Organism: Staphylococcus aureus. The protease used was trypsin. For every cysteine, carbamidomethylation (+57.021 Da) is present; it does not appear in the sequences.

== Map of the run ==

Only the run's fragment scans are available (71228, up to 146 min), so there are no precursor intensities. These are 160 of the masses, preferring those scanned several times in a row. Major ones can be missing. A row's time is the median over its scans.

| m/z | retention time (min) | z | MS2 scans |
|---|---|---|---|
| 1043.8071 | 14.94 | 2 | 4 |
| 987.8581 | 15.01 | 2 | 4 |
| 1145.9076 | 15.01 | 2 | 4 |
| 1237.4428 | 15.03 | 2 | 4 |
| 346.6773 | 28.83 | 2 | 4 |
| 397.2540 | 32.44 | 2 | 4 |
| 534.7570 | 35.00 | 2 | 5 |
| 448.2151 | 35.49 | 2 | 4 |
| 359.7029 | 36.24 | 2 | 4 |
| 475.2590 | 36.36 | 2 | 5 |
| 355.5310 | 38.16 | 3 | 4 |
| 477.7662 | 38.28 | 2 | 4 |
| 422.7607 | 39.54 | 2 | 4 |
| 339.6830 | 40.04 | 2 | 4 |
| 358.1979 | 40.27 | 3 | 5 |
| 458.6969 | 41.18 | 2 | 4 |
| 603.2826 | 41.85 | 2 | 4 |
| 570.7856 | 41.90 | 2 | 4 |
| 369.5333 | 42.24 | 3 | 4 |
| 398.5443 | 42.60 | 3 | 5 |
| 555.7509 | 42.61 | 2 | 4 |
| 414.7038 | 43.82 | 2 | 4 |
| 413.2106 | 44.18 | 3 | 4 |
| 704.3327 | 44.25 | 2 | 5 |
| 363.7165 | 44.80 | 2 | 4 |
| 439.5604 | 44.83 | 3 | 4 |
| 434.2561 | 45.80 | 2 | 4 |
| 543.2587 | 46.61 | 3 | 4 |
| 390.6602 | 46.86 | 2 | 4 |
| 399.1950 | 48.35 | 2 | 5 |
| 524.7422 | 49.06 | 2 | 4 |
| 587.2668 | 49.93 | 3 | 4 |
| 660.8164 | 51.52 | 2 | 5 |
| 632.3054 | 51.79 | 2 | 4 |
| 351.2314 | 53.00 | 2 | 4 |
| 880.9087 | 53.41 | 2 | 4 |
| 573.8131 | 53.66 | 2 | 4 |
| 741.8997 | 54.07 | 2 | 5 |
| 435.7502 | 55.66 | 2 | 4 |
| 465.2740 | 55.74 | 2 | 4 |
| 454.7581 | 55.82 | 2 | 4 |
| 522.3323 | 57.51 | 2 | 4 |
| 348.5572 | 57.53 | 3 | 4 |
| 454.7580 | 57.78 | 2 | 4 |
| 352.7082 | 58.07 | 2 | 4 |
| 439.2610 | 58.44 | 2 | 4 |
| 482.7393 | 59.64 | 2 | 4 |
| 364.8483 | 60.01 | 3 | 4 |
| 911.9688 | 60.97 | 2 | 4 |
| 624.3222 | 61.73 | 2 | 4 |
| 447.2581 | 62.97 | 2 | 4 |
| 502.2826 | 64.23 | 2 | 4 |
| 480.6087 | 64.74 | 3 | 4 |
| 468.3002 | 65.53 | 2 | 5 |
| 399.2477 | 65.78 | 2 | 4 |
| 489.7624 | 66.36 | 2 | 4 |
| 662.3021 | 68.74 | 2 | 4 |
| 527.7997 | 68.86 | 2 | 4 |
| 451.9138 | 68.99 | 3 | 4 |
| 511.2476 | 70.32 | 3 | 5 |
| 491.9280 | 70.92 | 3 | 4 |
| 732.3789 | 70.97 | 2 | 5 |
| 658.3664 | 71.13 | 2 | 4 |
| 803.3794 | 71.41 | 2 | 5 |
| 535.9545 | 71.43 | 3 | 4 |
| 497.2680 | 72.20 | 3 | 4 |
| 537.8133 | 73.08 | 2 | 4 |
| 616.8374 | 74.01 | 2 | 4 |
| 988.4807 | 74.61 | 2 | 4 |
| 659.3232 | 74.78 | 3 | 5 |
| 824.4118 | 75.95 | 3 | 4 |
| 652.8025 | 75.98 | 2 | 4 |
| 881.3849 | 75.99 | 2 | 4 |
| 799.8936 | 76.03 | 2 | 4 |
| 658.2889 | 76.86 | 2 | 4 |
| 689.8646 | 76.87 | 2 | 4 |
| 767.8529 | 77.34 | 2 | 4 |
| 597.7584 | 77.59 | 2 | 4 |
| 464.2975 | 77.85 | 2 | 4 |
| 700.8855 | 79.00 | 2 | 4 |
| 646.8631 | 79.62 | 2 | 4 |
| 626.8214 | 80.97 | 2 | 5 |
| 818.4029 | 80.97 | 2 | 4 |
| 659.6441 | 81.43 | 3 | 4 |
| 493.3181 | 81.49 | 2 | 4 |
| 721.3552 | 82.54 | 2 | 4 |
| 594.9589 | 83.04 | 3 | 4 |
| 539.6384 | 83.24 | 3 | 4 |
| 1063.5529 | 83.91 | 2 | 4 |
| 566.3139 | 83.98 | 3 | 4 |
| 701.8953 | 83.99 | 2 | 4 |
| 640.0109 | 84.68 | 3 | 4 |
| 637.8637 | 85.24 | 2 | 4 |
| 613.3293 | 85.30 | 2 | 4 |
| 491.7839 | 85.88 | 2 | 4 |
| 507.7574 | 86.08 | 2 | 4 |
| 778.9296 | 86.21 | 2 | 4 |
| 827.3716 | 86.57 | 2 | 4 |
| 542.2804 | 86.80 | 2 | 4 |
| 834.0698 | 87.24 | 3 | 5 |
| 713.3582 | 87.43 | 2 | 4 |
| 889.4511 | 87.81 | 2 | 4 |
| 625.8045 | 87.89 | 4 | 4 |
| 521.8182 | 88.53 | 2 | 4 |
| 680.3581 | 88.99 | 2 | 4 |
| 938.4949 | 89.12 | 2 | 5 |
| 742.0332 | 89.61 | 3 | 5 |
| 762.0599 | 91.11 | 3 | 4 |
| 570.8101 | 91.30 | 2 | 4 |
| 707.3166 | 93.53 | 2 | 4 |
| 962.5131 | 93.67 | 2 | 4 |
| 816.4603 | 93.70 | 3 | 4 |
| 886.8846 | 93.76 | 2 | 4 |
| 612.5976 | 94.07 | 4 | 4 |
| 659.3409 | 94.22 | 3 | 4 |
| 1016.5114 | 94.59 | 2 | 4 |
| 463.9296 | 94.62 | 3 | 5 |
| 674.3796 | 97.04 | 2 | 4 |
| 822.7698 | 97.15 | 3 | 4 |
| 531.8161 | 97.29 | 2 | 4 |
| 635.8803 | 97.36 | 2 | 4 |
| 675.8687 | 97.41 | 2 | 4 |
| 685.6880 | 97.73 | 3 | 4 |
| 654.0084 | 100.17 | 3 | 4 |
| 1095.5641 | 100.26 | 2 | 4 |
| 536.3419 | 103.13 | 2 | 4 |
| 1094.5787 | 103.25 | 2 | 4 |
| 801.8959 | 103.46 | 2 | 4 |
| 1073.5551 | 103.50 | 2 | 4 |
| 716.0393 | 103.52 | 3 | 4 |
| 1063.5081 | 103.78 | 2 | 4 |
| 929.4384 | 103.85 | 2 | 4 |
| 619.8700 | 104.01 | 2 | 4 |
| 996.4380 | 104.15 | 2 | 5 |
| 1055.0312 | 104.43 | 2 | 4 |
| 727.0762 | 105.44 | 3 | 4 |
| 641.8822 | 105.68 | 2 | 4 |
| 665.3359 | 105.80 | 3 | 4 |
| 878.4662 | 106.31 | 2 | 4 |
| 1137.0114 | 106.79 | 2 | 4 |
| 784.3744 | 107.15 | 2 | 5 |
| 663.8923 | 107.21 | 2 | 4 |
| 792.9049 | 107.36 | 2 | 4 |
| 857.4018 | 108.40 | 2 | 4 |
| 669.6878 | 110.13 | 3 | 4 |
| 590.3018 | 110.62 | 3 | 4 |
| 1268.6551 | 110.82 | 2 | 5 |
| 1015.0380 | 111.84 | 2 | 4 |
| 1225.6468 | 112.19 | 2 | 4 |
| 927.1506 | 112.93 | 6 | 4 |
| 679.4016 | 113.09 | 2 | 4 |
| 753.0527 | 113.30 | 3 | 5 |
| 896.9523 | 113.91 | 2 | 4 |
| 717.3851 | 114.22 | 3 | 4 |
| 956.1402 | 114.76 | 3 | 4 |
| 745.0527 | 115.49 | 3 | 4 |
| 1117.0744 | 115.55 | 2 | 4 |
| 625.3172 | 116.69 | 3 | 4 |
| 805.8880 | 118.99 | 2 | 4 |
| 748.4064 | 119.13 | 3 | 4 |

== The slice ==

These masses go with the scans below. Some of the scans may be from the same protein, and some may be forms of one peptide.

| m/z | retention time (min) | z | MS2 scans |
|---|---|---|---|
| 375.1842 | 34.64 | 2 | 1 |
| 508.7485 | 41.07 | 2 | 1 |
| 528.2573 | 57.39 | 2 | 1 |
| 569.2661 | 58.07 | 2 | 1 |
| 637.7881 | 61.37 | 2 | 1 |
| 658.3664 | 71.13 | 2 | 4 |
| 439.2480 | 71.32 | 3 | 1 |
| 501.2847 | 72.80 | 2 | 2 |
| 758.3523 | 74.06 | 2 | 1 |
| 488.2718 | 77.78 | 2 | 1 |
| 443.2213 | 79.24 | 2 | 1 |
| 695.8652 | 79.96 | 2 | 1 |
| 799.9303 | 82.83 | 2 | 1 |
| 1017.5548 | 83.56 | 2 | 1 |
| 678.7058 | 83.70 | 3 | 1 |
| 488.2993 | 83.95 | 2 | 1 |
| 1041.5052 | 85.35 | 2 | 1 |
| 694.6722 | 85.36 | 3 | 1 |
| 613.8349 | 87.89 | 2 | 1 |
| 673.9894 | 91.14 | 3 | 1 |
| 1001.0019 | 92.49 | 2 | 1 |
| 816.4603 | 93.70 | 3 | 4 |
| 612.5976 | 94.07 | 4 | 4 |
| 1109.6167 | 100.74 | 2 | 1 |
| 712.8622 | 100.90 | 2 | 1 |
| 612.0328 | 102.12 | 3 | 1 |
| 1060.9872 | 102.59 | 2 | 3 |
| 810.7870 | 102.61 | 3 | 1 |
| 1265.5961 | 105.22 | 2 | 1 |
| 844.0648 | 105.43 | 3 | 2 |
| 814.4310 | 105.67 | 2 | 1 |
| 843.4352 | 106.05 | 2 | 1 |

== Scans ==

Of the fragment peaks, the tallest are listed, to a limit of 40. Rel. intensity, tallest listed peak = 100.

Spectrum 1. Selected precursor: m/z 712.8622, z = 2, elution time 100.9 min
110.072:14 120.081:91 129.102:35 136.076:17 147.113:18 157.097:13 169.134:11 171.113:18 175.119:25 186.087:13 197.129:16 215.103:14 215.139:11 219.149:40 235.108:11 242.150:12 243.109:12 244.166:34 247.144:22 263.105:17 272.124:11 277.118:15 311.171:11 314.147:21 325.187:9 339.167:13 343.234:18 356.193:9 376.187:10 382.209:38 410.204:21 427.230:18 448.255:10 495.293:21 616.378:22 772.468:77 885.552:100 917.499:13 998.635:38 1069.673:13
Interpreted peaks:
  147.113 y(1)+
  244.166 y(2)+
  448.255 y(4)+
  247.144 b(2)+
  376.187 b(3)+
  129.102 y(1)-H2O+
  219.149 a(2)+
  120.081 immonium F
Top hit: VFELMEEVGFPK (confidence 0.90)
Probable co-eluting peptide: LGANAILGVSIAVAR [z=2] - b(2)+ 171.113, y(1)+ 175.119, b(3)+ 242.150, b(4)+ 356.193, b(5)+ 427.230, y(6)+ 616.378, y(8)+ 772.468, y(9)+ 885.552, y(10)+ 998.635, y(11)+ 1069.673

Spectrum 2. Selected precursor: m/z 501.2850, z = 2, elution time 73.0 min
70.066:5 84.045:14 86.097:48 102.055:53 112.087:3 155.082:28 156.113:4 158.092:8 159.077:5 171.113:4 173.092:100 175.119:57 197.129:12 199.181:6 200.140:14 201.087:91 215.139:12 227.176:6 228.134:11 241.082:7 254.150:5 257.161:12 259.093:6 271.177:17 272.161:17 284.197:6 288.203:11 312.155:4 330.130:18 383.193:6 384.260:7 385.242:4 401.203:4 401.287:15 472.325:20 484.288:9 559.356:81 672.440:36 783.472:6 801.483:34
Interpreted peaks:
  175.119 y(1)+
  288.203 y(2)+
  401.287 y(3)+
  472.325 y(4)+
  559.356 y(5)+
  672.440 y(6)+
  801.483 y(7)+
  201.087 b(2)+
  330.130 b(3)+
  158.092 y(1)-NH3+
  271.177 y(2)-NH3+
  384.260 y(3)-NH3+
  783.472 y(7)-H2O+
  173.092 a(2)+
  159.077 internal SA
  199.181 internal LL-CO
  227.176 internal LL
  241.082 internal EE-H2O
  254.150 internal ISA-H2O
  259.093 internal EE
  272.161 internal ISA
  385.242 internal ISAL
  401.203 internal EISA
  84.045 immonium E-H2O
  86.097 immonium L/I
  102.055 immonium E
  112.087 immonium R-NH3
Top hit: AEEISALLR (confidence 0.99)

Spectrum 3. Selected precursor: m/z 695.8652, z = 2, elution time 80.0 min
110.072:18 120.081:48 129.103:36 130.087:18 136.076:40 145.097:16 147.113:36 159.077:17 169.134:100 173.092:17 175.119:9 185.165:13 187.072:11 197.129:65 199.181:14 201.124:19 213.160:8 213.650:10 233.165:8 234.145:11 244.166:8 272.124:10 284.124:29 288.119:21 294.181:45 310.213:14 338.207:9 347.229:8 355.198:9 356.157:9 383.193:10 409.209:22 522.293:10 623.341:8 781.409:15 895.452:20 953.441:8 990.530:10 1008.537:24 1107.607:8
Interpreted peaks:
  147.113 y(1)+
  294.181 y(2)+
  409.209 y(3)+
  522.293 y(4)+
  623.341 y(5)+
  781.409 y(7)+
  895.452 y(8)+
  1008.537 y(9)+
  1107.607 y(10)+
  187.072 b(2)+
  284.124 b(3)+
  383.193 b(4)+
  129.103 y(1)-H2O+
  130.087 y(1)-NH3+
  990.530 y(9)-H2O+
  159.077 a(2)+
  355.198 a(4)+
  169.134 internal PV-CO
  185.165 internal VL-CO
  197.129 internal PV
  213.160 internal VL
  310.213 internal PVL
  120.081 immonium F
Top hit: DAPVLNGTTIDFK (confidence 0.99)

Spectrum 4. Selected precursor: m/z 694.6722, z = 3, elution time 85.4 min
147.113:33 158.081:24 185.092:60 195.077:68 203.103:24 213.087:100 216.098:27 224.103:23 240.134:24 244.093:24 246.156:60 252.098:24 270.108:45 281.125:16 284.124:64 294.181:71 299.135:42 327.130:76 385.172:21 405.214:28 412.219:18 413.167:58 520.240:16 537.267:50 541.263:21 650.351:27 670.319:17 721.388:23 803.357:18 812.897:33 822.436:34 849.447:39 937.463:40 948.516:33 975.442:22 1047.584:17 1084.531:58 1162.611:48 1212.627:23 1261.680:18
Interpreted peaks:
  147.113 y(1)+
  294.181 y(2)+
  537.267 y(4)+
  650.351 y(5)+
  721.388 y(6)+
  822.436 y(7)+
  937.463 y(8)+
  1084.531 y(9)+
  1212.627 y(10)+
  812.897 y(14)++
  405.214 y(3)-H2O+
  520.240 y(4)-NH3+
  213.087 b(2)-H2O+
  270.108 b(3)-H2O+
  327.130 b(4)-H2O+
  203.103 a(2)+
  216.098 internal TGG
  244.093 internal NE
  284.124 internal PDA
  413.167 internal PDAE
  541.263 internal PDAEK
Top hit: ETGGLPDAEKFDTAINEFK (confidence 0.99)
Probable co-eluting peptide: KVDVVFELVDAR [z=2] - y(2)+ 246.156, y(7)+ 849.447, y(8)+ 948.516, y(9)+ 1047.584, y(10)+ 1162.611, y(11)+ 1261.680

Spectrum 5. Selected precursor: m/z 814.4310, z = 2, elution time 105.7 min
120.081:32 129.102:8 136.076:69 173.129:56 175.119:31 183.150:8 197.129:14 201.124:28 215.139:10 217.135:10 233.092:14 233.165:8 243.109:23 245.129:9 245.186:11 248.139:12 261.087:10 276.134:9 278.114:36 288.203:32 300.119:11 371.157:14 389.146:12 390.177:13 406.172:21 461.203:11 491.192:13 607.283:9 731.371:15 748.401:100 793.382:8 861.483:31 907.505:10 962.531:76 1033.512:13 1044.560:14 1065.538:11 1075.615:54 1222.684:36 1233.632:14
Interpreted peaks:
  175.119 y(1)+
  288.203 y(2)+
  748.401 y(6)+
  861.483 y(7)+
  962.531 y(8)+
  1075.615 y(9)+
  1222.684 y(10)+
  278.114 b(2)+
  406.172 b(3)+
  731.371 y(6)-NH3+
  261.087 b(2)-NH3+
  389.146 b(3)-NH3+
  197.129 internal LT-H2O
  215.139 internal LT
  217.135 internal PF-CO
  243.109 internal NQ
  245.129 internal PF
  248.139 internal QF-CO
  276.134 internal QF
  390.177 internal NQF
  461.203 internal PFSE
  120.081 immonium F
  136.076 immonium Y
Top hit: YNQFLTLPFSEIR (confidence 0.99)

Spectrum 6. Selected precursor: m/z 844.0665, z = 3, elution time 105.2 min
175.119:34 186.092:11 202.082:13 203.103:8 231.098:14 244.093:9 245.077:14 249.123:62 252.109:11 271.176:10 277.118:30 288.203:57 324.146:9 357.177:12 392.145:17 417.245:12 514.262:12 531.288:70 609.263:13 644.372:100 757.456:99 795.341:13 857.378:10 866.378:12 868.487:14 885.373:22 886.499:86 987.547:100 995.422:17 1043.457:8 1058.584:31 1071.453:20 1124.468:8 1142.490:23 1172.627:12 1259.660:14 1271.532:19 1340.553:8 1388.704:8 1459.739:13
Interpreted peaks:
  175.119 y(1)+
  288.203 y(2)+
  417.245 y(3)+
  531.288 y(4)+
  644.372 y(5)+
  757.456 y(6)+
  886.499 y(7)+
  987.547 y(8)+
  1058.584 y(9)+
  1172.627 y(10)+
  1259.660 y(11)+
  1388.704 y(12)+
  1459.739 y(13)+
  277.118 b(2)+
  392.145 b(3)+
  885.373 b(7)+
  1071.453 b(8)+
  1142.490 b(9)+
  1271.532 b(10)+
  271.176 y(2)-NH3+
  514.262 y(4)-NH3+
  868.487 y(7)-H2O+
  1340.553 b(11)-H2O+
  249.123 a(2)+
  857.378 a(7)+
  1043.457 a(8)+
  202.082 internal SN
  203.103 internal TE-CO
  231.098 internal TE
  244.093 internal NE
  245.077 internal ED
  252.109 internal NH
  324.146 internal HW
  357.177 internal ELN
Top hit: FEDELNHWAESNATELLNEIR (confidence 0.99)

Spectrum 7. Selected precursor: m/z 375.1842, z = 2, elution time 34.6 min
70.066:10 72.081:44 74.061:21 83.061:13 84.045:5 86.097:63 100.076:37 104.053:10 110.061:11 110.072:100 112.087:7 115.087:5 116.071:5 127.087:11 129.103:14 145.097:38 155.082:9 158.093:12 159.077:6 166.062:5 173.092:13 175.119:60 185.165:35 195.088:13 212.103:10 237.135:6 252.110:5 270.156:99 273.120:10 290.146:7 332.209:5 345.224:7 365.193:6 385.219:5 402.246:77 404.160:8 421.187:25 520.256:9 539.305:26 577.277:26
Interpreted peaks:
  175.119 y(1)+
  290.146 y(2)+
  421.187 y(3)+
  520.256 y(4)+
  577.277 y(5)+
  173.092 b(2)+
  158.093 y(1)-NH3+
  273.120 y(2)-NH3+
  404.160 y(3)-NH3+
  155.082 b(2)-H2O+
  212.103 b(3)-H2O+
  145.097 a(2)+
  72.081 immonium V
  74.061 immonium T
  104.053 immonium M
  112.087 immonium R-NH3
Top hit: ATGVMDR (confidence 0.99)

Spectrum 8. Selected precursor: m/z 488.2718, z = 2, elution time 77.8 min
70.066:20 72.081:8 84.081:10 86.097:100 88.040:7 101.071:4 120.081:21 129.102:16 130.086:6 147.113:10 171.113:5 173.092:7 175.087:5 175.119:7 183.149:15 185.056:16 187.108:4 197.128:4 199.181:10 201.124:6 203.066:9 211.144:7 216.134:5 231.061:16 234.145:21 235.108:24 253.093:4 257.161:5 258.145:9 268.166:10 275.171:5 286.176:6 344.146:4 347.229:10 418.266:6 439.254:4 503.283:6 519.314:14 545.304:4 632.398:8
Interpreted peaks:
  147.113 y(1)+
  234.145 y(2)+
  347.229 y(3)+
  418.266 y(4)+
  519.314 y(5)+
  632.398 y(6)+
  231.061 b(2)+
  344.146 b(3)+
  129.102 y(1)-H2O+
  130.086 y(1)-NH3+
  216.134 y(2)-H2O+
  201.124 y(4)-NH3++
  88.040 a(1)+
  203.066 a(2)+
  173.092 internal TA
  268.166 internal ITA-H2O
  286.176 internal ITA
  84.081 immonium K-NH3
  86.097 immonium L/I
Top hit: DDLITALSK (confidence 0.99)

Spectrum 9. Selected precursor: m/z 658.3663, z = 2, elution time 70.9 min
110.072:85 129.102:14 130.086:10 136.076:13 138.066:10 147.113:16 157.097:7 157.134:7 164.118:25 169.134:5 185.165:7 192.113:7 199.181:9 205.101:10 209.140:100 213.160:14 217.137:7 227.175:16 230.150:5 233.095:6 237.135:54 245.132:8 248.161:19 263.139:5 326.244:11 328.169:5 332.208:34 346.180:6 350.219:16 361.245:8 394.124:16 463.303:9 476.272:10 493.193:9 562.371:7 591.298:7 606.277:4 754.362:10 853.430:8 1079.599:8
Interpreted peaks:
  147.113 y(1)+
  248.161 y(2)+
  361.245 y(3)+
  476.272 y(4)+
  591.298 y(5)+
  754.362 y(6)+
  853.430 y(7)+
  1079.599 y(9)+
  237.135 b(2)+
  350.219 b(3)+
  463.303 b(4)+
  562.371 b(5)+
  129.102 y(1)-H2O+
  130.086 y(1)-NH3+
  230.150 y(2)-H2O+
  332.208 b(3)-H2O+
  209.140 a(2)+
  185.165 internal VL-CO
  199.181 internal LI-CO
  213.160 internal VL
  227.175 internal LI
  263.139 internal VY
  326.244 internal VLI
  394.124 internal YDD
  493.193 internal VYDD
  110.072 immonium H
  136.076 immonium Y
Top hit: HVLIVYDDLTK (confidence 0.99)

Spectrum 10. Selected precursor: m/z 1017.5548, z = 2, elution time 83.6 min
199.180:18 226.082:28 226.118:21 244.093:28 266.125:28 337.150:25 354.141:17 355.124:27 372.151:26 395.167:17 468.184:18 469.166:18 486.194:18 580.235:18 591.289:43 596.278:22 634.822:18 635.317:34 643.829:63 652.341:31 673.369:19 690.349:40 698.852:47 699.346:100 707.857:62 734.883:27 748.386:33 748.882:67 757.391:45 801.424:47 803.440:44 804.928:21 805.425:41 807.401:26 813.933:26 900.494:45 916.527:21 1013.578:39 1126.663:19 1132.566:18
Interpreted peaks:
  244.093 b(2)+
  372.151 b(3)+
  486.194 b(4)+
  643.829 b(11)++
  707.857 b(12)++
  757.391 b(13)++
  813.933 b(14)++
  226.082 b(2)-H2O+
  354.141 b(3)-H2O+
  355.124 b(3)-NH3+
  468.184 b(4)-H2O+
  469.166 b(4)-NH3+
  596.278 b(5)-H2O+
  807.401 b(7)-NH3+
  1132.566 b(10)-NH3+
  634.822 b(11)-H2O++
  635.317 b(11)-NH3++
  698.852 b(12)-H2O++
  699.346 b(12)-NH3++
  748.386 b(13)-H2O++
  748.882 b(13)-NH3++
  804.928 b(14)-H2O++
  805.425 b(14)-NH3++
  266.125 internal HQ
  395.167 internal EHQ
  591.289 internal PVEHQ
  673.369 internal PLPVEH
Top hit: QDQNKPLPVEHQVLIIY (confidence 0.90)

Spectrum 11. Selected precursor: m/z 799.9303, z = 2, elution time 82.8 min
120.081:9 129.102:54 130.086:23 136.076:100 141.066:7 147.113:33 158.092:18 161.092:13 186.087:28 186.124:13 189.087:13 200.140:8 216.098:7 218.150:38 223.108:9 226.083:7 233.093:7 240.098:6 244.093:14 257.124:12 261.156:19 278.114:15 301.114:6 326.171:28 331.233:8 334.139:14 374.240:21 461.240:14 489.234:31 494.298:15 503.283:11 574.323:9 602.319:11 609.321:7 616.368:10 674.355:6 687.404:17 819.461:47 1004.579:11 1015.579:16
Interpreted peaks:
  147.113 y(1)+
  261.156 y(3)+
  374.240 y(4)+
  503.283 y(5)+
  616.368 y(6)+
  687.404 y(7)+
  1015.579 y(10)+
  186.087 b(2)+
  257.124 b(3)+
  129.102 y(1)-H2O+
  130.086 y(1)-NH3+
  186.124 y(2)-H2O+
  240.098 b(3)-NH3+
  158.092 a(2)+
Top hit: NAANNVTNIALELGGK (confidence 0.99)

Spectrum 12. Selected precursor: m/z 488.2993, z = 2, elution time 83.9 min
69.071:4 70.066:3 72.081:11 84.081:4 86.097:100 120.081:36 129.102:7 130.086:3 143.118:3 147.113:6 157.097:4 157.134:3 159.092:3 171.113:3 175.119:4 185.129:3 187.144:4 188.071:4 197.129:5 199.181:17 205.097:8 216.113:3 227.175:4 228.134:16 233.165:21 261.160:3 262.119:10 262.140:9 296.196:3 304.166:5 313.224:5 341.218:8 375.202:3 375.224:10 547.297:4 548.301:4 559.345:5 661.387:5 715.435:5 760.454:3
Interpreted peaks:
  147.113 y(1)+
  262.140 y(2)+
  375.224 y(3)+
  559.345 y(5)+
  715.435 y(7)+
  261.160 b(2)+
  129.102 y(1)-H2O+
  130.086 y(1)-NH3+
  233.165 a(2)+
  143.118 internal VA-CO
  157.097 internal GV
  157.134 internal AI-CO
  171.113 internal VA
  185.129 internal AI
  199.181 internal II-CO
  205.097 internal FG
  227.175 internal II
  228.134 internal GVA
  304.166 internal FGV
  341.218 internal GVAI
  375.202 internal FGVA
  72.081 immonium V
  84.081 immonium K-NH3
  86.097 immonium L/I
  120.081 immonium F
Top hit: IFGVAIIDK (confidence 0.99)

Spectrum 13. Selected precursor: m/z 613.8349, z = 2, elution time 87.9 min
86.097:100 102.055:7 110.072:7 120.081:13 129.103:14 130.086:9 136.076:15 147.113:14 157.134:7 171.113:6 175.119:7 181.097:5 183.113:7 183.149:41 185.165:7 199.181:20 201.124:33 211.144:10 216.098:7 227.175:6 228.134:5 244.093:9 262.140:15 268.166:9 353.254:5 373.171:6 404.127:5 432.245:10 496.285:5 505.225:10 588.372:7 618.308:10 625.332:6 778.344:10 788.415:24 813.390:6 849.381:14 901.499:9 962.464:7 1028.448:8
Interpreted peaks:
  147.113 y(1)+
  262.140 y(2)+
  505.225 y(4)+
  618.308 y(5)+
  788.415 y(7)+
  901.499 y(8)+
  129.103 y(1)-H2O+
  130.086 y(1)-NH3+
  373.171 y(3)-H2O+
  201.124 a(2)+
  171.113 internal IG
  183.149 internal LP-CO
  199.181 internal IL-CO
  211.144 internal LP
  216.098 internal NE-CO
  227.175 internal IL
  228.134 internal LN
  244.093 internal NE
  268.166 internal PIG
  86.097 immonium L/I
  102.055 immonium E
Top hit: DLPIGILNEDK (confidence 0.99)
Probable co-eluting peptide: REPIECGADLIAGSLIK [z=3] - b(4)+ 496.285, y(6)+ 588.372, b(5)+ 625.332, b(9)+ 1028.448

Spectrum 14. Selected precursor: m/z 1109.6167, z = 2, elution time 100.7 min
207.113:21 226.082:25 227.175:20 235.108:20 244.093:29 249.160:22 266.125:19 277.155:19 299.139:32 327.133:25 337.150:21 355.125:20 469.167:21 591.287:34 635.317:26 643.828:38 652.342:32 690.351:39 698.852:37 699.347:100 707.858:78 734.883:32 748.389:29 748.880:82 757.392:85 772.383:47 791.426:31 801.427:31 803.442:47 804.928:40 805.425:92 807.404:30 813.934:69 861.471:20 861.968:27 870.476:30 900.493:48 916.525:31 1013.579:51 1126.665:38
Compared with scan 10, the neutral mass is about 184.12 Da heavier. Recurring here: that scan's b(2)+, b(11)++, b(12)++, b(13)++ and b(14)++.
Interpreted peaks:
  244.093 b(2)+
  643.828 b(11)++
  707.858 b(12)++
  757.392 b(13)++
  813.934 b(14)++
  870.476 b(15)++
  226.082 b(2)-H2O+
  355.125 b(3)-NH3+
  469.167 b(4)-NH3+
  807.404 b(7)-NH3+
  635.317 b(11)-NH3++
  698.852 b(12)-H2O++
  699.347 b(12)-NH3++
  748.389 b(13)-H2O++
  748.880 b(13)-NH3++
  804.928 b(14)-H2O++
  805.425 b(14)-NH3++
  861.471 b(15)-H2O++
  861.968 b(15)-NH3++
  207.113 internal YA-CO
  227.175 internal LI
  235.108 internal YA
  249.160 internal IY-CO
  266.125 internal HQ
  277.155 internal IY
  591.287 internal PVEHQ
Top hit: QDQNKPLPVEHQVLIIYAL (confidence 0.85)

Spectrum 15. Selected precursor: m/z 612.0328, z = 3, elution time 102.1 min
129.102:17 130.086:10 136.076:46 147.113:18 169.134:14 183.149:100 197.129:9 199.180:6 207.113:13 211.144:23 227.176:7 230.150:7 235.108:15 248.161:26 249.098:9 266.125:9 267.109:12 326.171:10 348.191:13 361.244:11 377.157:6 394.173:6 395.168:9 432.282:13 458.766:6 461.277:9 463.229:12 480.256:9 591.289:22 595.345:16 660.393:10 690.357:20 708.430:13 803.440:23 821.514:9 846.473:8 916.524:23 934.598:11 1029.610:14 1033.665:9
Interpreted peaks:
  147.113 y(1)+
  248.161 y(2)+
  361.244 y(3)+
  432.282 y(4)+
  595.345 y(5)+
  708.430 y(6)+
  821.514 y(7)+
  934.598 y(8)+
  1033.665 y(9)+
  211.144 b(2)+
  129.102 y(1)-H2O+
  130.086 y(1)-NH3+
  230.150 y(2)-H2O+
  183.149 a(2)+
  169.134 internal PV-CO
  197.129 internal PV
  199.180 internal LI-CO
  207.113 internal YA-CO
  227.176 internal LI
  235.108 internal YA
  249.098 internal EH-H2O
  266.125 internal HQ
  267.109 internal EH
  326.171 internal PVE
  348.191 internal IYA
  377.157 internal EHQ-H2O
  395.168 internal EHQ
  461.277 internal IIYA
  463.229 internal PVEH
  591.289 internal PVEHQ
  690.357 internal PVEHQV
  136.076 immonium Y
Top hit: PLPVEHQVLIIYALTK (confidence 0.99)

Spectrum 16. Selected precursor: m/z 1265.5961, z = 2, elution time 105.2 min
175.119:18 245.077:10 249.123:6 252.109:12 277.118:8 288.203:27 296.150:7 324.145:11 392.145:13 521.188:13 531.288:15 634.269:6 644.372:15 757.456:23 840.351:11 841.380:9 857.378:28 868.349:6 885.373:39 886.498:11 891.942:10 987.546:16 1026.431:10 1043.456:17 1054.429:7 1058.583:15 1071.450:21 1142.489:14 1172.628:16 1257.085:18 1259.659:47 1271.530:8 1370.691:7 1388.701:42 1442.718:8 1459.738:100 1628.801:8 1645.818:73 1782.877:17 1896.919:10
The same neutral mass as scan 6, in a different charge state and at about the same time. Recurring here: scan 6's y(6)+, y(7)+, y(8)+, y(9)+, y(10)+, y(11)+, y(12)+ and y(13)+.
Interpreted peaks:
  175.119 y(1)+
  288.203 y(2)+
  531.288 y(4)+
  644.372 y(5)+
  757.456 y(6)+
  886.498 y(7)+
  987.546 y(8)+
  1058.583 y(9)+
  1172.628 y(10)+
  1259.659 y(11)+
  1388.701 y(12)+
  1459.738 y(13)+
  1645.818 y(14)+
  1782.877 y(15)+
  891.942 y(15)++
  1896.919 y(16)+
  277.118 b(2)+
  392.145 b(3)+
  521.188 b(4)+
  634.269 b(5)+
  885.373 b(7)+
  1071.450 b(8)+
  1142.489 b(9)+
  1271.530 b(10)+
  1370.691 y(12)-H2O+
  1442.718 y(13)-NH3+
  1628.801 y(14)-NH3+
  868.349 b(7)-NH3+
  1054.429 b(8)-NH3+
  249.123 a(2)+
  857.378 a(7)+
  1043.456 a(8)+
  1257.085 precursor-NH3++
  245.077 internal ED
  252.109 internal NH
  296.150 internal HW-CO
  324.145 internal HW
Top hit: FEDELNHWAESNATELLNEIR (confidence 0.99)

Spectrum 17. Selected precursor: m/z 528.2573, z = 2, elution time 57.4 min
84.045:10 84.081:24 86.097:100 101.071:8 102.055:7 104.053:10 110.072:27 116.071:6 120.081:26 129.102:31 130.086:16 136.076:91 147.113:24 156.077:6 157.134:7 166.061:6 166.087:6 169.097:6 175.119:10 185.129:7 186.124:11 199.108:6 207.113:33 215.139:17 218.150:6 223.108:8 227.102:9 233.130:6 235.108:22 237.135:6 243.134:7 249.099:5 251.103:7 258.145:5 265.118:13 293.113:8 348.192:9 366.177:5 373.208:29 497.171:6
Interpreted peaks:
  147.113 y(1)+
  218.150 y(2)+
  243.134 b(2)+
  129.102 y(1)-H2O+
  130.086 y(1)-NH3+
  215.139 a(2)+
  223.108 internal SY-CO
  251.103 internal SY
  497.171 internal SYMD
  84.045 immonium E-H2O
  84.081 immonium K-NH3
  86.097 immonium L/I
  102.055 immonium E
  104.053 immonium M
  136.076 immonium Y
Top hit: IESYMDVAK (confidence 0.90)

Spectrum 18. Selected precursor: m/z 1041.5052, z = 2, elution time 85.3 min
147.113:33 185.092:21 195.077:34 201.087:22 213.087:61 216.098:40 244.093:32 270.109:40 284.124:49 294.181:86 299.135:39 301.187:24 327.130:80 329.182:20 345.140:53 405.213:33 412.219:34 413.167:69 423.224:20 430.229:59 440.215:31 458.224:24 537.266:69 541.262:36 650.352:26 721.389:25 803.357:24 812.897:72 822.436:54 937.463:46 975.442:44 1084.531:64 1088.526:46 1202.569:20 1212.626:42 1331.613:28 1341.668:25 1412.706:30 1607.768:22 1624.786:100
The same neutral mass as scan 4, in a different charge state and at about the same time. Recurring here: that scan's y(4)+, y(5)+, y(6)+, y(7)+, y(8)+, y(9)+, y(10)+ and y(14)++.
Interpreted peaks:
  147.113 y(1)+
  294.181 y(2)+
  423.224 y(3)+
  537.266 y(4)+
  650.352 y(5)+
  721.389 y(6)+
  822.436 y(7)+
  937.463 y(8)+
  1084.531 y(9)+
  1212.626 y(10)+
  1341.668 y(11)+
  1412.706 y(12)+
  1624.786 y(14)+
  812.897 y(14)++
  345.140 b(4)+
  458.224 b(5)+
  405.213 y(3)-H2O+
  1607.768 y(14)-NH3+
  213.087 b(2)-H2O+
  270.109 b(3)-H2O+
  327.130 b(4)-H2O+
  440.215 b(5)-H2O+
  430.229 a(5)+
  201.087 internal AE
  216.098 internal TGG
  244.093 internal NE
  284.124 internal PDA
  329.182 internal AEK
  413.167 internal PDAE
  541.262 internal PDAEK
Top hit: ETGGLPDAEKFDTAINEFK (confidence 0.99)

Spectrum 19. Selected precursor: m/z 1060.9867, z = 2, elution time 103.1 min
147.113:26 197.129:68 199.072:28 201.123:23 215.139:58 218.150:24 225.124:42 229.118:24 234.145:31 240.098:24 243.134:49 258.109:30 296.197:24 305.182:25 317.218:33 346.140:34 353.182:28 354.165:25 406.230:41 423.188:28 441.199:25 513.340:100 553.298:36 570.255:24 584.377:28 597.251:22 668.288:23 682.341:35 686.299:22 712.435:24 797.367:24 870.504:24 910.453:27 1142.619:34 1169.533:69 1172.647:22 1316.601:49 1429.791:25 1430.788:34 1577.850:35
Interpreted peaks:
  147.113 y(1)+
  234.145 y(2)+
  305.182 y(3)+
  406.230 y(4)+
  553.298 y(5)+
  682.341 y(6)+
  797.367 y(7)+
  910.453 y(8)+
  1169.533 y(11)+
  1316.601 y(12)+
  243.134 b(2)+
  225.124 b(2)-H2O+
  354.165 b(3)-H2O+
  441.199 b(4)-H2O+
  215.139 a(2)+
  201.123 internal DL-CO
  229.118 internal DL
Top hit: ELESFAQFGSDLDEFTASK (confidence 0.99)

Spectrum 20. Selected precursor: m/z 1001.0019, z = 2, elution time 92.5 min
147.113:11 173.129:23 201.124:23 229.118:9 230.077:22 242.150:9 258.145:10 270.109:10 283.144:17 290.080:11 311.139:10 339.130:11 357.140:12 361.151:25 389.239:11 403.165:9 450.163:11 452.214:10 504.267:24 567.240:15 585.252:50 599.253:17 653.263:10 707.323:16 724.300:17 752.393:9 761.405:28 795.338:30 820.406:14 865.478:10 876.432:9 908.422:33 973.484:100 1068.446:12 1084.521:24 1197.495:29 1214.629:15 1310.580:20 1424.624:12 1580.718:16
Interpreted peaks:
  147.113 y(1)+
  707.323 y(6)+
  820.406 y(7)+
  201.124 b(2)+
  173.129 a(2)+
Top hit: SLVGNQSSFFILSDEQTK as its M+1 isotope (confidence 0.55)

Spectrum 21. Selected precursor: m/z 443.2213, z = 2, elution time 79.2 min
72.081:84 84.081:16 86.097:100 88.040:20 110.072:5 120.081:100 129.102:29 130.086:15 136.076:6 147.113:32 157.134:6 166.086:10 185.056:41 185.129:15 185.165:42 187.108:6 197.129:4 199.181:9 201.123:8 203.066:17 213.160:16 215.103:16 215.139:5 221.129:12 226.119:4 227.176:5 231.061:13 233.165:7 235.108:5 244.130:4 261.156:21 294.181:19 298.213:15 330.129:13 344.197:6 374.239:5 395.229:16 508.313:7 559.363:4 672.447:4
Interpreted peaks:
  147.113 y(1)+
  294.181 y(2)+
  395.229 y(3)+
  508.313 y(4)+
  231.061 b(2)+
  129.102 y(1)-H2O+
  130.086 y(1)-NH3+
  88.040 a(1)+
  203.066 a(2)+
  197.129 internal LT-H2O
  215.139 internal LT
  84.081 immonium K-NH3
  86.097 immonium L/I
  120.081 immonium F
Top hit: DDFLTFK (confidence 0.99)

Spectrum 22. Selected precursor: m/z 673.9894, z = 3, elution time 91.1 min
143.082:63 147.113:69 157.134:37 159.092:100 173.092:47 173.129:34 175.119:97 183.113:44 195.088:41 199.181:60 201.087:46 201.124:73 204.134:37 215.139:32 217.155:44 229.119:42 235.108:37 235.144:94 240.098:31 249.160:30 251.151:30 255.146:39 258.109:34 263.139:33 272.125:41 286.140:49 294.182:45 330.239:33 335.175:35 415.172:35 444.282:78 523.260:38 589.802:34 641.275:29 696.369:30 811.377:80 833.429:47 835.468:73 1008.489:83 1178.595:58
Interpreted peaks:
  175.119 y(1)+
  696.369 y(6)+
  833.429 y(7)+
  1178.595 y(10)+
  589.802 y(10)++
  263.139 b(2)+
  235.144 a(2)+
  159.092 immonium W
Top hit: YVYDWNPFTHYATSVR as its M+1 isotope (confidence 0.85)

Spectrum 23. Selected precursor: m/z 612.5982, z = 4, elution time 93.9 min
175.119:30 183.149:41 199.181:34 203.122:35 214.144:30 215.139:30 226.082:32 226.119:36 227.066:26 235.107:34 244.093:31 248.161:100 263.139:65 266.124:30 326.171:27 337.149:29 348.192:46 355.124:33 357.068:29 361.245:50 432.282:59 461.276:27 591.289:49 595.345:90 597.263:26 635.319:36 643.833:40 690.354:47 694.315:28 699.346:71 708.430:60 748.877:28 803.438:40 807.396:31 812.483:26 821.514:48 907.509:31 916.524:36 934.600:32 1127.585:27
Relative to scan 15, this peptide measures about 613.29 Da heavier. Recurring here: scan 15's y(2)+, y(3)+, y(4)+, y(5)+, y(6)+, y(7)+ and y(8)+.
Interpreted peaks:
  248.161 y(2)+
  361.245 y(3)+
  432.282 y(4)+
  595.345 y(5)+
  708.430 y(6)+
  821.514 y(7)+
  934.600 y(8)+
  812.483 y(14)++
  244.093 b(2)+
  643.833 b(11)++
  226.082 b(2)-H2O+
  227.066 b(2)-NH3+
  355.124 b(3)-NH3+
  597.263 b(5)-NH3+
  694.315 b(6)-NH3+
  807.396 b(7)-NH3+
  635.319 b(11)-NH3++
  699.346 b(12)-NH3++
  748.877 b(13)-NH3++
  215.139 internal LT
  235.107 internal YA
  266.124 internal HQ
  326.171 internal PVE
  348.192 internal IYA
  461.276 internal IIYA
  591.289 internal PVEHQ
  690.354 internal PVEHQV
Top hit: QDQNKPLPVEHQVLIIYALTK (confidence 0.99)

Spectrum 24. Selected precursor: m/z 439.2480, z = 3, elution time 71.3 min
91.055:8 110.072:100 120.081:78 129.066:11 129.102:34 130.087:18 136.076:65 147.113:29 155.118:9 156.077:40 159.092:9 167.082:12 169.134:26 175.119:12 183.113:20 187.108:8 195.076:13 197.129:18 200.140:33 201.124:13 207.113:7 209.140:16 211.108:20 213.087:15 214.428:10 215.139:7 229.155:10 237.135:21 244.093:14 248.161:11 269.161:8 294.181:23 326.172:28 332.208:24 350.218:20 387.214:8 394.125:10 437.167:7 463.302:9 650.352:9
Same neutral mass as scan 9, in a different charge state and at about the same time. Shared peaks include scan 9's b(2)+, b(3)+, b(4)+, y(1)+ and y(2)+.
Interpreted peaks:
  147.113 y(1)+
  248.161 y(2)+
  237.135 b(2)+
  350.218 b(3)+
  463.302 b(4)+
  129.102 y(1)-H2O+
  130.087 y(1)-NH3+
  332.208 b(3)-H2O+
  209.140 a(2)+
  394.125 internal YDD
  110.072 immonium H
  136.076 immonium Y
Top hit: HVLIVYDDLTK (confidence 0.98)

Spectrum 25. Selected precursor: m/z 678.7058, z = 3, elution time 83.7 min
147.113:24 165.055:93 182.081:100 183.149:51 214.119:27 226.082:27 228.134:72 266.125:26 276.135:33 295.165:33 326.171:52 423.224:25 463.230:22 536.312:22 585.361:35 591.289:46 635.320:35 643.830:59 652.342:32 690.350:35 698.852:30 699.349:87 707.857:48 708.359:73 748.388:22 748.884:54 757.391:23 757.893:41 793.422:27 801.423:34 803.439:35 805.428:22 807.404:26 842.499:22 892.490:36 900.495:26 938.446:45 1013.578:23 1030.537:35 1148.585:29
Same neutral mass as scan 10, in a different charge state and at about the same time. Shared peaks include scan 10's b(11)++, b(12)++ and b(13)++.
Interpreted peaks:
  182.081 y(1)+
  295.165 y(2)+
  643.830 b(11)++
  707.857 b(12)++
  757.391 b(13)++
  226.082 b(2)-H2O+
  807.404 b(7)-NH3+
  635.320 b(11)-NH3++
  698.852 b(12)-H2O++
  699.349 b(12)-NH3++
  748.388 b(13)-H2O++
  748.884 b(13)-NH3++
  805.428 b(14)-NH3++
  326.171 internal PVE
  463.230 internal PVEH
  536.312 internal PLPVE
  591.289 internal PVEHQ
  708.359 b(12)++ M+1
  757.893 b(13)++ M+1
Top hit: QDQNKPLPVEHQVLIIY (confidence 0.90)

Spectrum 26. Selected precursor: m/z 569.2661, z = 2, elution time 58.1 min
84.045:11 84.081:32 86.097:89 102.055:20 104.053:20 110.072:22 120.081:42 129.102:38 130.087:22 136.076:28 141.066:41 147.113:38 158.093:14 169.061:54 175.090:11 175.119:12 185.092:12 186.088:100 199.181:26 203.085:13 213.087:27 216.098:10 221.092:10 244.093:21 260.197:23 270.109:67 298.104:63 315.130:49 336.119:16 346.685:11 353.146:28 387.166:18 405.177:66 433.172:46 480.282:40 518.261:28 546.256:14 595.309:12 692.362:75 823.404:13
Interpreted peaks:
  147.113 y(1)+
  260.197 y(2)+
  480.282 y(4)+
  595.309 y(5)+
  692.362 y(6)+
  346.685 y(6)++
  823.404 y(7)+
  186.088 b(2)+
  315.130 b(3)+
  129.102 y(1)-H2O+
  130.087 y(1)-NH3+
  169.061 b(2)-NH3+
  298.104 b(3)-NH3+
  158.093 a(2)+
  185.092 internal PD-CO
  213.087 internal PD
  216.098 internal NE-CO
  221.092 internal GY
  244.093 internal NE
  270.109 internal PDG
  336.119 internal DGY
  433.172 internal PDGY
  546.256 internal PDGYL
  84.045 immonium E-H2O
  84.081 immonium K-NH3
  86.097 immonium L/I
  102.055 immonium E
  104.053 immonium M
  136.076 immonium Y
Top hit: ANEMPDGYLK (confidence 0.99)

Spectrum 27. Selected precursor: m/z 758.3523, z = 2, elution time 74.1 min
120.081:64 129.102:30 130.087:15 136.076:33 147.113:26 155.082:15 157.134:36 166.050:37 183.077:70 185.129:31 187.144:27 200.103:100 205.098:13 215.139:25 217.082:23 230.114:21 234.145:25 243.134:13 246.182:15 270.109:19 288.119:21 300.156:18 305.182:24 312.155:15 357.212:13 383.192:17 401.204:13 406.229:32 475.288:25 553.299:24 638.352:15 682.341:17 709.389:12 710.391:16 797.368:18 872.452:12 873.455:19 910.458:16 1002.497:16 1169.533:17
Against scan 19, the neutral mass is about 605.27 Da lighter. Recurring here: scan 19's y(2)+, y(3)+, y(4)+, y(5)+, y(6)+, y(7)+, y(8)+ and y(11)+.
Interpreted peaks:
  147.113 y(1)+
  234.145 y(2)+
  305.182 y(3)+
  406.229 y(4)+
  553.299 y(5)+
  682.341 y(6)+
  797.368 y(7)+
  910.458 y(8)+
  1169.533 y(11)+
  200.103 b(2)+
  129.102 y(1)-H2O+
  130.087 y(1)-NH3+
  183.077 b(2)-NH3+
  205.098 internal FG
  120.081 immonium F
Top hit: AQFGSDLDEFTASK (confidence 0.99)

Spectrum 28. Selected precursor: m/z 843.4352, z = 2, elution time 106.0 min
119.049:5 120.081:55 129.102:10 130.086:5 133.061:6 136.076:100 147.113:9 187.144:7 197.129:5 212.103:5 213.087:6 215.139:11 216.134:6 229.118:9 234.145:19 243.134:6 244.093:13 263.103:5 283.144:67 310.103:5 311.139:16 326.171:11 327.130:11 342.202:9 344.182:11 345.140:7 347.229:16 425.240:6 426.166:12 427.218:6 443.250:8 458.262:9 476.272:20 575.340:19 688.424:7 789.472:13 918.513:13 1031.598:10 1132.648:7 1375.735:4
Interpreted peaks:
  147.113 y(1)+
  234.145 y(2)+
  347.229 y(3)+
  476.272 y(4)+
  575.340 y(5)+
  688.424 y(6)+
  789.472 y(7)+
  918.513 y(8)+
  1031.598 y(9)+
  1132.648 y(10)+
  1375.735 y(12)+
  311.139 b(2)+
  426.166 b(3)+
  129.102 y(1)-H2O+
  130.086 y(1)-NH3+
  216.134 y(2)-H2O+
  458.262 y(4)-H2O+
  283.144 a(2)+
  187.144 internal TL-CO
  197.129 internal TL-H2O
  215.139 internal TL
  229.118 internal VE
  243.134 internal LE
  244.093 internal DQ
  263.103 internal FD
  326.171 internal TLE-H2O
  327.130 internal DQT-H2O
  342.202 internal IVE
  344.182 internal TLE
  345.140 internal DQT
  443.250 internal ETIV
  120.081 immonium F
  136.076 immonium Y
Top hit: YFDQTLETIVELSK (confidence 0.99)

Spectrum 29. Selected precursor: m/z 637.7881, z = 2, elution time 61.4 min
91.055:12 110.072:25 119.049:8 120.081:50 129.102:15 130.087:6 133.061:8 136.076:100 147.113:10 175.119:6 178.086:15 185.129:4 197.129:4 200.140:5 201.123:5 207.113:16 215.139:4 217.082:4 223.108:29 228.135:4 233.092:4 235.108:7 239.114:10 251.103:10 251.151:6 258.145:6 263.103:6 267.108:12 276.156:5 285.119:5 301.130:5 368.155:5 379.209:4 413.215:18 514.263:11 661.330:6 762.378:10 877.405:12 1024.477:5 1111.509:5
Interpreted peaks:
  147.113 y(1)+
  276.156 y(2)+
  413.215 y(3)+
  514.263 y(4)+
  661.330 y(5)+
  762.378 y(6)+
  877.405 y(7)+
  1024.477 y(8)+
  1111.509 y(9)+
  251.103 b(2)+
  129.102 y(1)-H2O+
  130.087 y(1)-NH3+
  258.145 y(2)-H2O+
  233.092 b(2)-H2O+
  223.108 a(2)+
  207.113 internal SF-CO
  217.082 internal DT
  235.108 internal SF
  239.114 internal TH
  263.103 internal FD
  267.108 internal HE
  368.155 internal THE
  110.072 immonium H
  120.081 immonium F
  136.076 immonium Y
Top hit: YSFDTFTHEK (confidence 0.99)

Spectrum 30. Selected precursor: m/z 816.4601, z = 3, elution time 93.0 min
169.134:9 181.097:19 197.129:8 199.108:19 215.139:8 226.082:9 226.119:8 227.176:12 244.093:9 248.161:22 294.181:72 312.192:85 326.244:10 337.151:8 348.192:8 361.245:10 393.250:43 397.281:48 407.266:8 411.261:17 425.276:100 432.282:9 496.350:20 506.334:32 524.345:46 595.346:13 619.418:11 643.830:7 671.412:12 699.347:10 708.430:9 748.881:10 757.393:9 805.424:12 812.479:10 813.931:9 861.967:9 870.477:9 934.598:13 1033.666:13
The same neutral mass as scan 23, at another charge. Recurring here: that scan's b(11)++, y(2)+, y(3)+, y(4)+, y(5)+, y(6)+, y(8)+ and y(14)++.
Interpreted peaks:
  248.161 y(2)+
  361.245 y(3)+
  432.282 y(4)+
  595.346 y(5)+
  708.430 y(6)+
  411.261 y(7)++
  934.598 y(8)+
  1033.666 y(9)+
  812.479 y(14)++
  244.093 b(2)+
  643.830 b(11)++
  757.393 b(13)++
  813.931 b(14)++
  870.477 b(15)++
  226.082 b(2)-H2O+
  699.347 b(12)-NH3++
  748.881 b(13)-NH3++
  805.424 b(14)-NH3++
  861.967 b(15)-NH3++
  326.244 internal VLI
  348.192 internal IYA
  407.266 internal PLPV
Top hit: QDQNKPLPVEHQVLIIYALTK (confidence 0.99)

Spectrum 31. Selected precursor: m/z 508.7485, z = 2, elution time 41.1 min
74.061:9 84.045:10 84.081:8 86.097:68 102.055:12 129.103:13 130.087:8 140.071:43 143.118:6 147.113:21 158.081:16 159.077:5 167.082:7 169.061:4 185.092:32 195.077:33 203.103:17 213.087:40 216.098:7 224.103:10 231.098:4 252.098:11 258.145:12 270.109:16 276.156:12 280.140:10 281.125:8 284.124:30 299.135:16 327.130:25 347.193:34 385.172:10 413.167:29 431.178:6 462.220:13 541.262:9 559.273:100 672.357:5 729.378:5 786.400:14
Compared with scan 18, the neutral mass is about 1065.51 Da lighter. Shared peaks include that scan's y(1)+. Shifted by that mass, divided by the ion's charge: scan 18's y(11)+ to 276.156 (y(2)+ here), y(12)+ to 347.193 (y(3)+ here), y(14)+ to 559.273 (y(5)+ here), y(14)++ to 280.140 (y(5)++ here).
Interpreted peaks:
  147.113 y(1)+
  276.156 y(2)+
  347.193 y(3)+
  462.220 y(4)+
  559.273 y(5)+
  280.140 y(5)++
  672.357 y(6)+
  729.378 y(7)+
  786.400 y(8)+
  231.098 b(2)+
  129.103 y(1)-H2O+
  130.087 y(1)-NH3+
  258.145 y(2)-H2O+
  541.262 y(5)-H2O+
  213.087 b(2)-H2O+
  270.109 b(3)-H2O+
  327.130 b(4)-H2O+
  102.055 a(1)+
  203.103 a(2)+
  159.077 internal TG
  216.098 internal TGG
  284.124 internal PDA
  413.167 internal PDAE
  74.061 immonium T
  84.045 immonium E-H2O
  84.081 immonium K-NH3
  86.097 immonium L/I
Top hit: ETGGLPDAEK (confidence 0.99)

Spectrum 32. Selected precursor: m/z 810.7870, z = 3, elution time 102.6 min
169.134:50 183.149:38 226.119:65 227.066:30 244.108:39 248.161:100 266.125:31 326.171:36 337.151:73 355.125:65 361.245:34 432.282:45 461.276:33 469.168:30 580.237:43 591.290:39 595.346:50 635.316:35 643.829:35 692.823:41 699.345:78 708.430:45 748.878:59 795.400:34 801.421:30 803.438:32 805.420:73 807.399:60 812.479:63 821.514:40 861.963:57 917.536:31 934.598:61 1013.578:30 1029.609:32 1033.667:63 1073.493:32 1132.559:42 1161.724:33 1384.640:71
Relative to scan 30, the neutral mass is about 17.02 Da lighter. Recurring here: scan 30's y(2)+, y(3)+, y(4)+, y(5)+, y(6)+, y(8)+, y(9)+ and y(14)++. Moved by the same mass, divided by the ion's charge: scan 30's b(2)+ to 227.066, b(11)++ to 635.316, b(13)++ to 748.878, b(14)++ to 805.420, b(15)++ to 861.963.
Interpreted peaks:
  248.161 y(2)+
  361.245 y(3)+
  432.282 y(4)+
  595.346 y(5)+
  708.430 y(6)+
  821.514 y(7)+
  934.598 y(8)+
  1033.667 y(9)+
  1161.724 y(10)+
  812.479 y(14)++
  227.066 b(2)+
  355.125 b(3)+
  469.168 b(4)+
  807.399 b(7)+
  1132.559 b(10)+
  635.316 b(11)++
  699.345 b(12)++
  748.878 b(13)++
  805.420 b(14)++
  861.963 b(15)++
  1029.609 y(18)-H2O++
  580.237 b(5)-NH3+
  266.125 internal HQ
  326.171 internal PVE
  461.276 internal IIYA
  591.290 internal PVEHQ
Top hit: (pyro)-QDQNKPLPVEHQVLIIYALTK (confidence 0.99)

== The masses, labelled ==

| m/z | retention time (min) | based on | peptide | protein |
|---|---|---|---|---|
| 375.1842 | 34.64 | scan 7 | ATGVMDR | atpA |
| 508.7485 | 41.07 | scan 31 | ETGGLPDAEK | atpA |
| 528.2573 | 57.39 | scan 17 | IESYMDVAK | betB |
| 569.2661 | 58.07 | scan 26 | ANEMPDGYLK | sufA |
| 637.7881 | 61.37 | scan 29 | YSFDTFTHEK | ALDH |
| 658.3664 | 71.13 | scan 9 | HVLIVYDDLTK | atpA |
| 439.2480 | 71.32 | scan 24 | HVLIVYDDLTK | atpA |
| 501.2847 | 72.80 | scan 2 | AEEISALLR | atpA |
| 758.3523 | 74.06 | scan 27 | AQFGSDLDEFTASK | atpA |
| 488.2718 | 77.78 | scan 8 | DDLITALSK | ALDH |
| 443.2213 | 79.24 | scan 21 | DDFLTFK | Noncanonical pyrimidine nucleotidase, YjjG family (A0A6G4IWB3) |
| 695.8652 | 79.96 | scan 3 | DAPVLNGTTIDFK | sufA |
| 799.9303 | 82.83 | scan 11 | NAANNVTNIALELGGK | betB |
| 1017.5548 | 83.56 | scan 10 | QDQNKPLPVEHQVLIIY | atpA |
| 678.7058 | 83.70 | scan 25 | QDQNKPLPVEHQVLIIY | atpA |
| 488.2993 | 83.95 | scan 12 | IFGVAIIDK | ABC-2 transporter family protein (A0A0U1MT19) |
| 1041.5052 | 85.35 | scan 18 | ETGGLPDAEKFDTAINEFK | atpA |
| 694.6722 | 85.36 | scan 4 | ETGGLPDAEKFDTAINEFK | atpA |
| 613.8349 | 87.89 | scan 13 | DLPIGILNEDK | ABC-2 transporter family protein (A0A0U1MT19) |
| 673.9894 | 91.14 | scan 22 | YVYDWNPFTHYATSVR as its M+1 isotope | ABC-2 transporter family protein (A0A0U1MT19) |
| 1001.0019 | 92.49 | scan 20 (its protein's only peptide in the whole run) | SLVGNQSSFFILSDEQTK as its M+1 isotope (uncertain) | birA, if the peptide is right (rests on one peptide) |
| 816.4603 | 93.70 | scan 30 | QDQNKPLPVEHQVLIIYALTK | atpA |
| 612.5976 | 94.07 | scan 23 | QDQNKPLPVEHQVLIIYALTK | atpA |
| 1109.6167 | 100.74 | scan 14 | QDQNKPLPVEHQVLIIYAL | atpA |
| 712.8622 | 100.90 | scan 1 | VFELMEEVGFPK | betB |
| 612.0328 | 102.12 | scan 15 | PLPVEHQVLIIYALTK | atpA |
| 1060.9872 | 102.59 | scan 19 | ELESFAQFGSDLDEFTASK | atpA |
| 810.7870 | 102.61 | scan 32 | (pyro)-QDQNKPLPVEHQVLIIYALTK | atpA |
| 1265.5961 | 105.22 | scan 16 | FEDELNHWAESNATELLNEIR | atpA |
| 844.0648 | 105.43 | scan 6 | FEDELNHWAESNATELLNEIR | atpA |
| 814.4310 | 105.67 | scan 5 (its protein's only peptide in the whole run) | YNQFLTLPFSEIR | birA (rests on one peptide) |
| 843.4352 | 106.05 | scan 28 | YFDQTLETIVELSK | Noncanonical pyrimidine nucleotidase, YjjG family (A0A6G4IWB3) |

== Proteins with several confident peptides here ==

- Scans 1, 11 and 17: 3 peptides of Betaine-aldehyde dehydrogenase (betB, A0A898CNC5). These scans cover residues 192-203, 244-259 and 340-348 of its 496 residues.
- Scans 2, 4, 6, 7, 9, 10, 14, 15, 16, 18, 19, 23, 24, 25, 27, 30, 31 and 32: 12 peptides of ATP synthase subunit alpha (atpA, P63675). These scans cover residues 5-13, 133-139, 255-265, 391-409, 422-442 and 456-495 of its 502 residues.
- Scans 3 and 26: 2 peptides of Iron binding protein from the HesB_IscA_SufA family (sufA, A0A390C0L7). These scans cover residues 20-29 and 70-82 of its 119 residues.
- Scans 8 and 29: 2 peptides of Aldehyde dehydrogenase (ALDH, Q9K3F0). These scans cover residues 258-266 and 419-428 of its 459 residues.
- Scans 12, 13 and 22: 3 peptides of ABC-2 transporter family protein (BN1321_400025, A0A0U1MT19). These scans cover residues 37-47, 94-102 and 363-378 of its 425 residues.
- Scans 21 and 28: 2 peptides of Noncanonical pyrimidine nucleotidase, YjjG family (G0X02_10810, A0A6G4IWB3). These scans cover residues 42-48 and 104-117 of its 231 residues.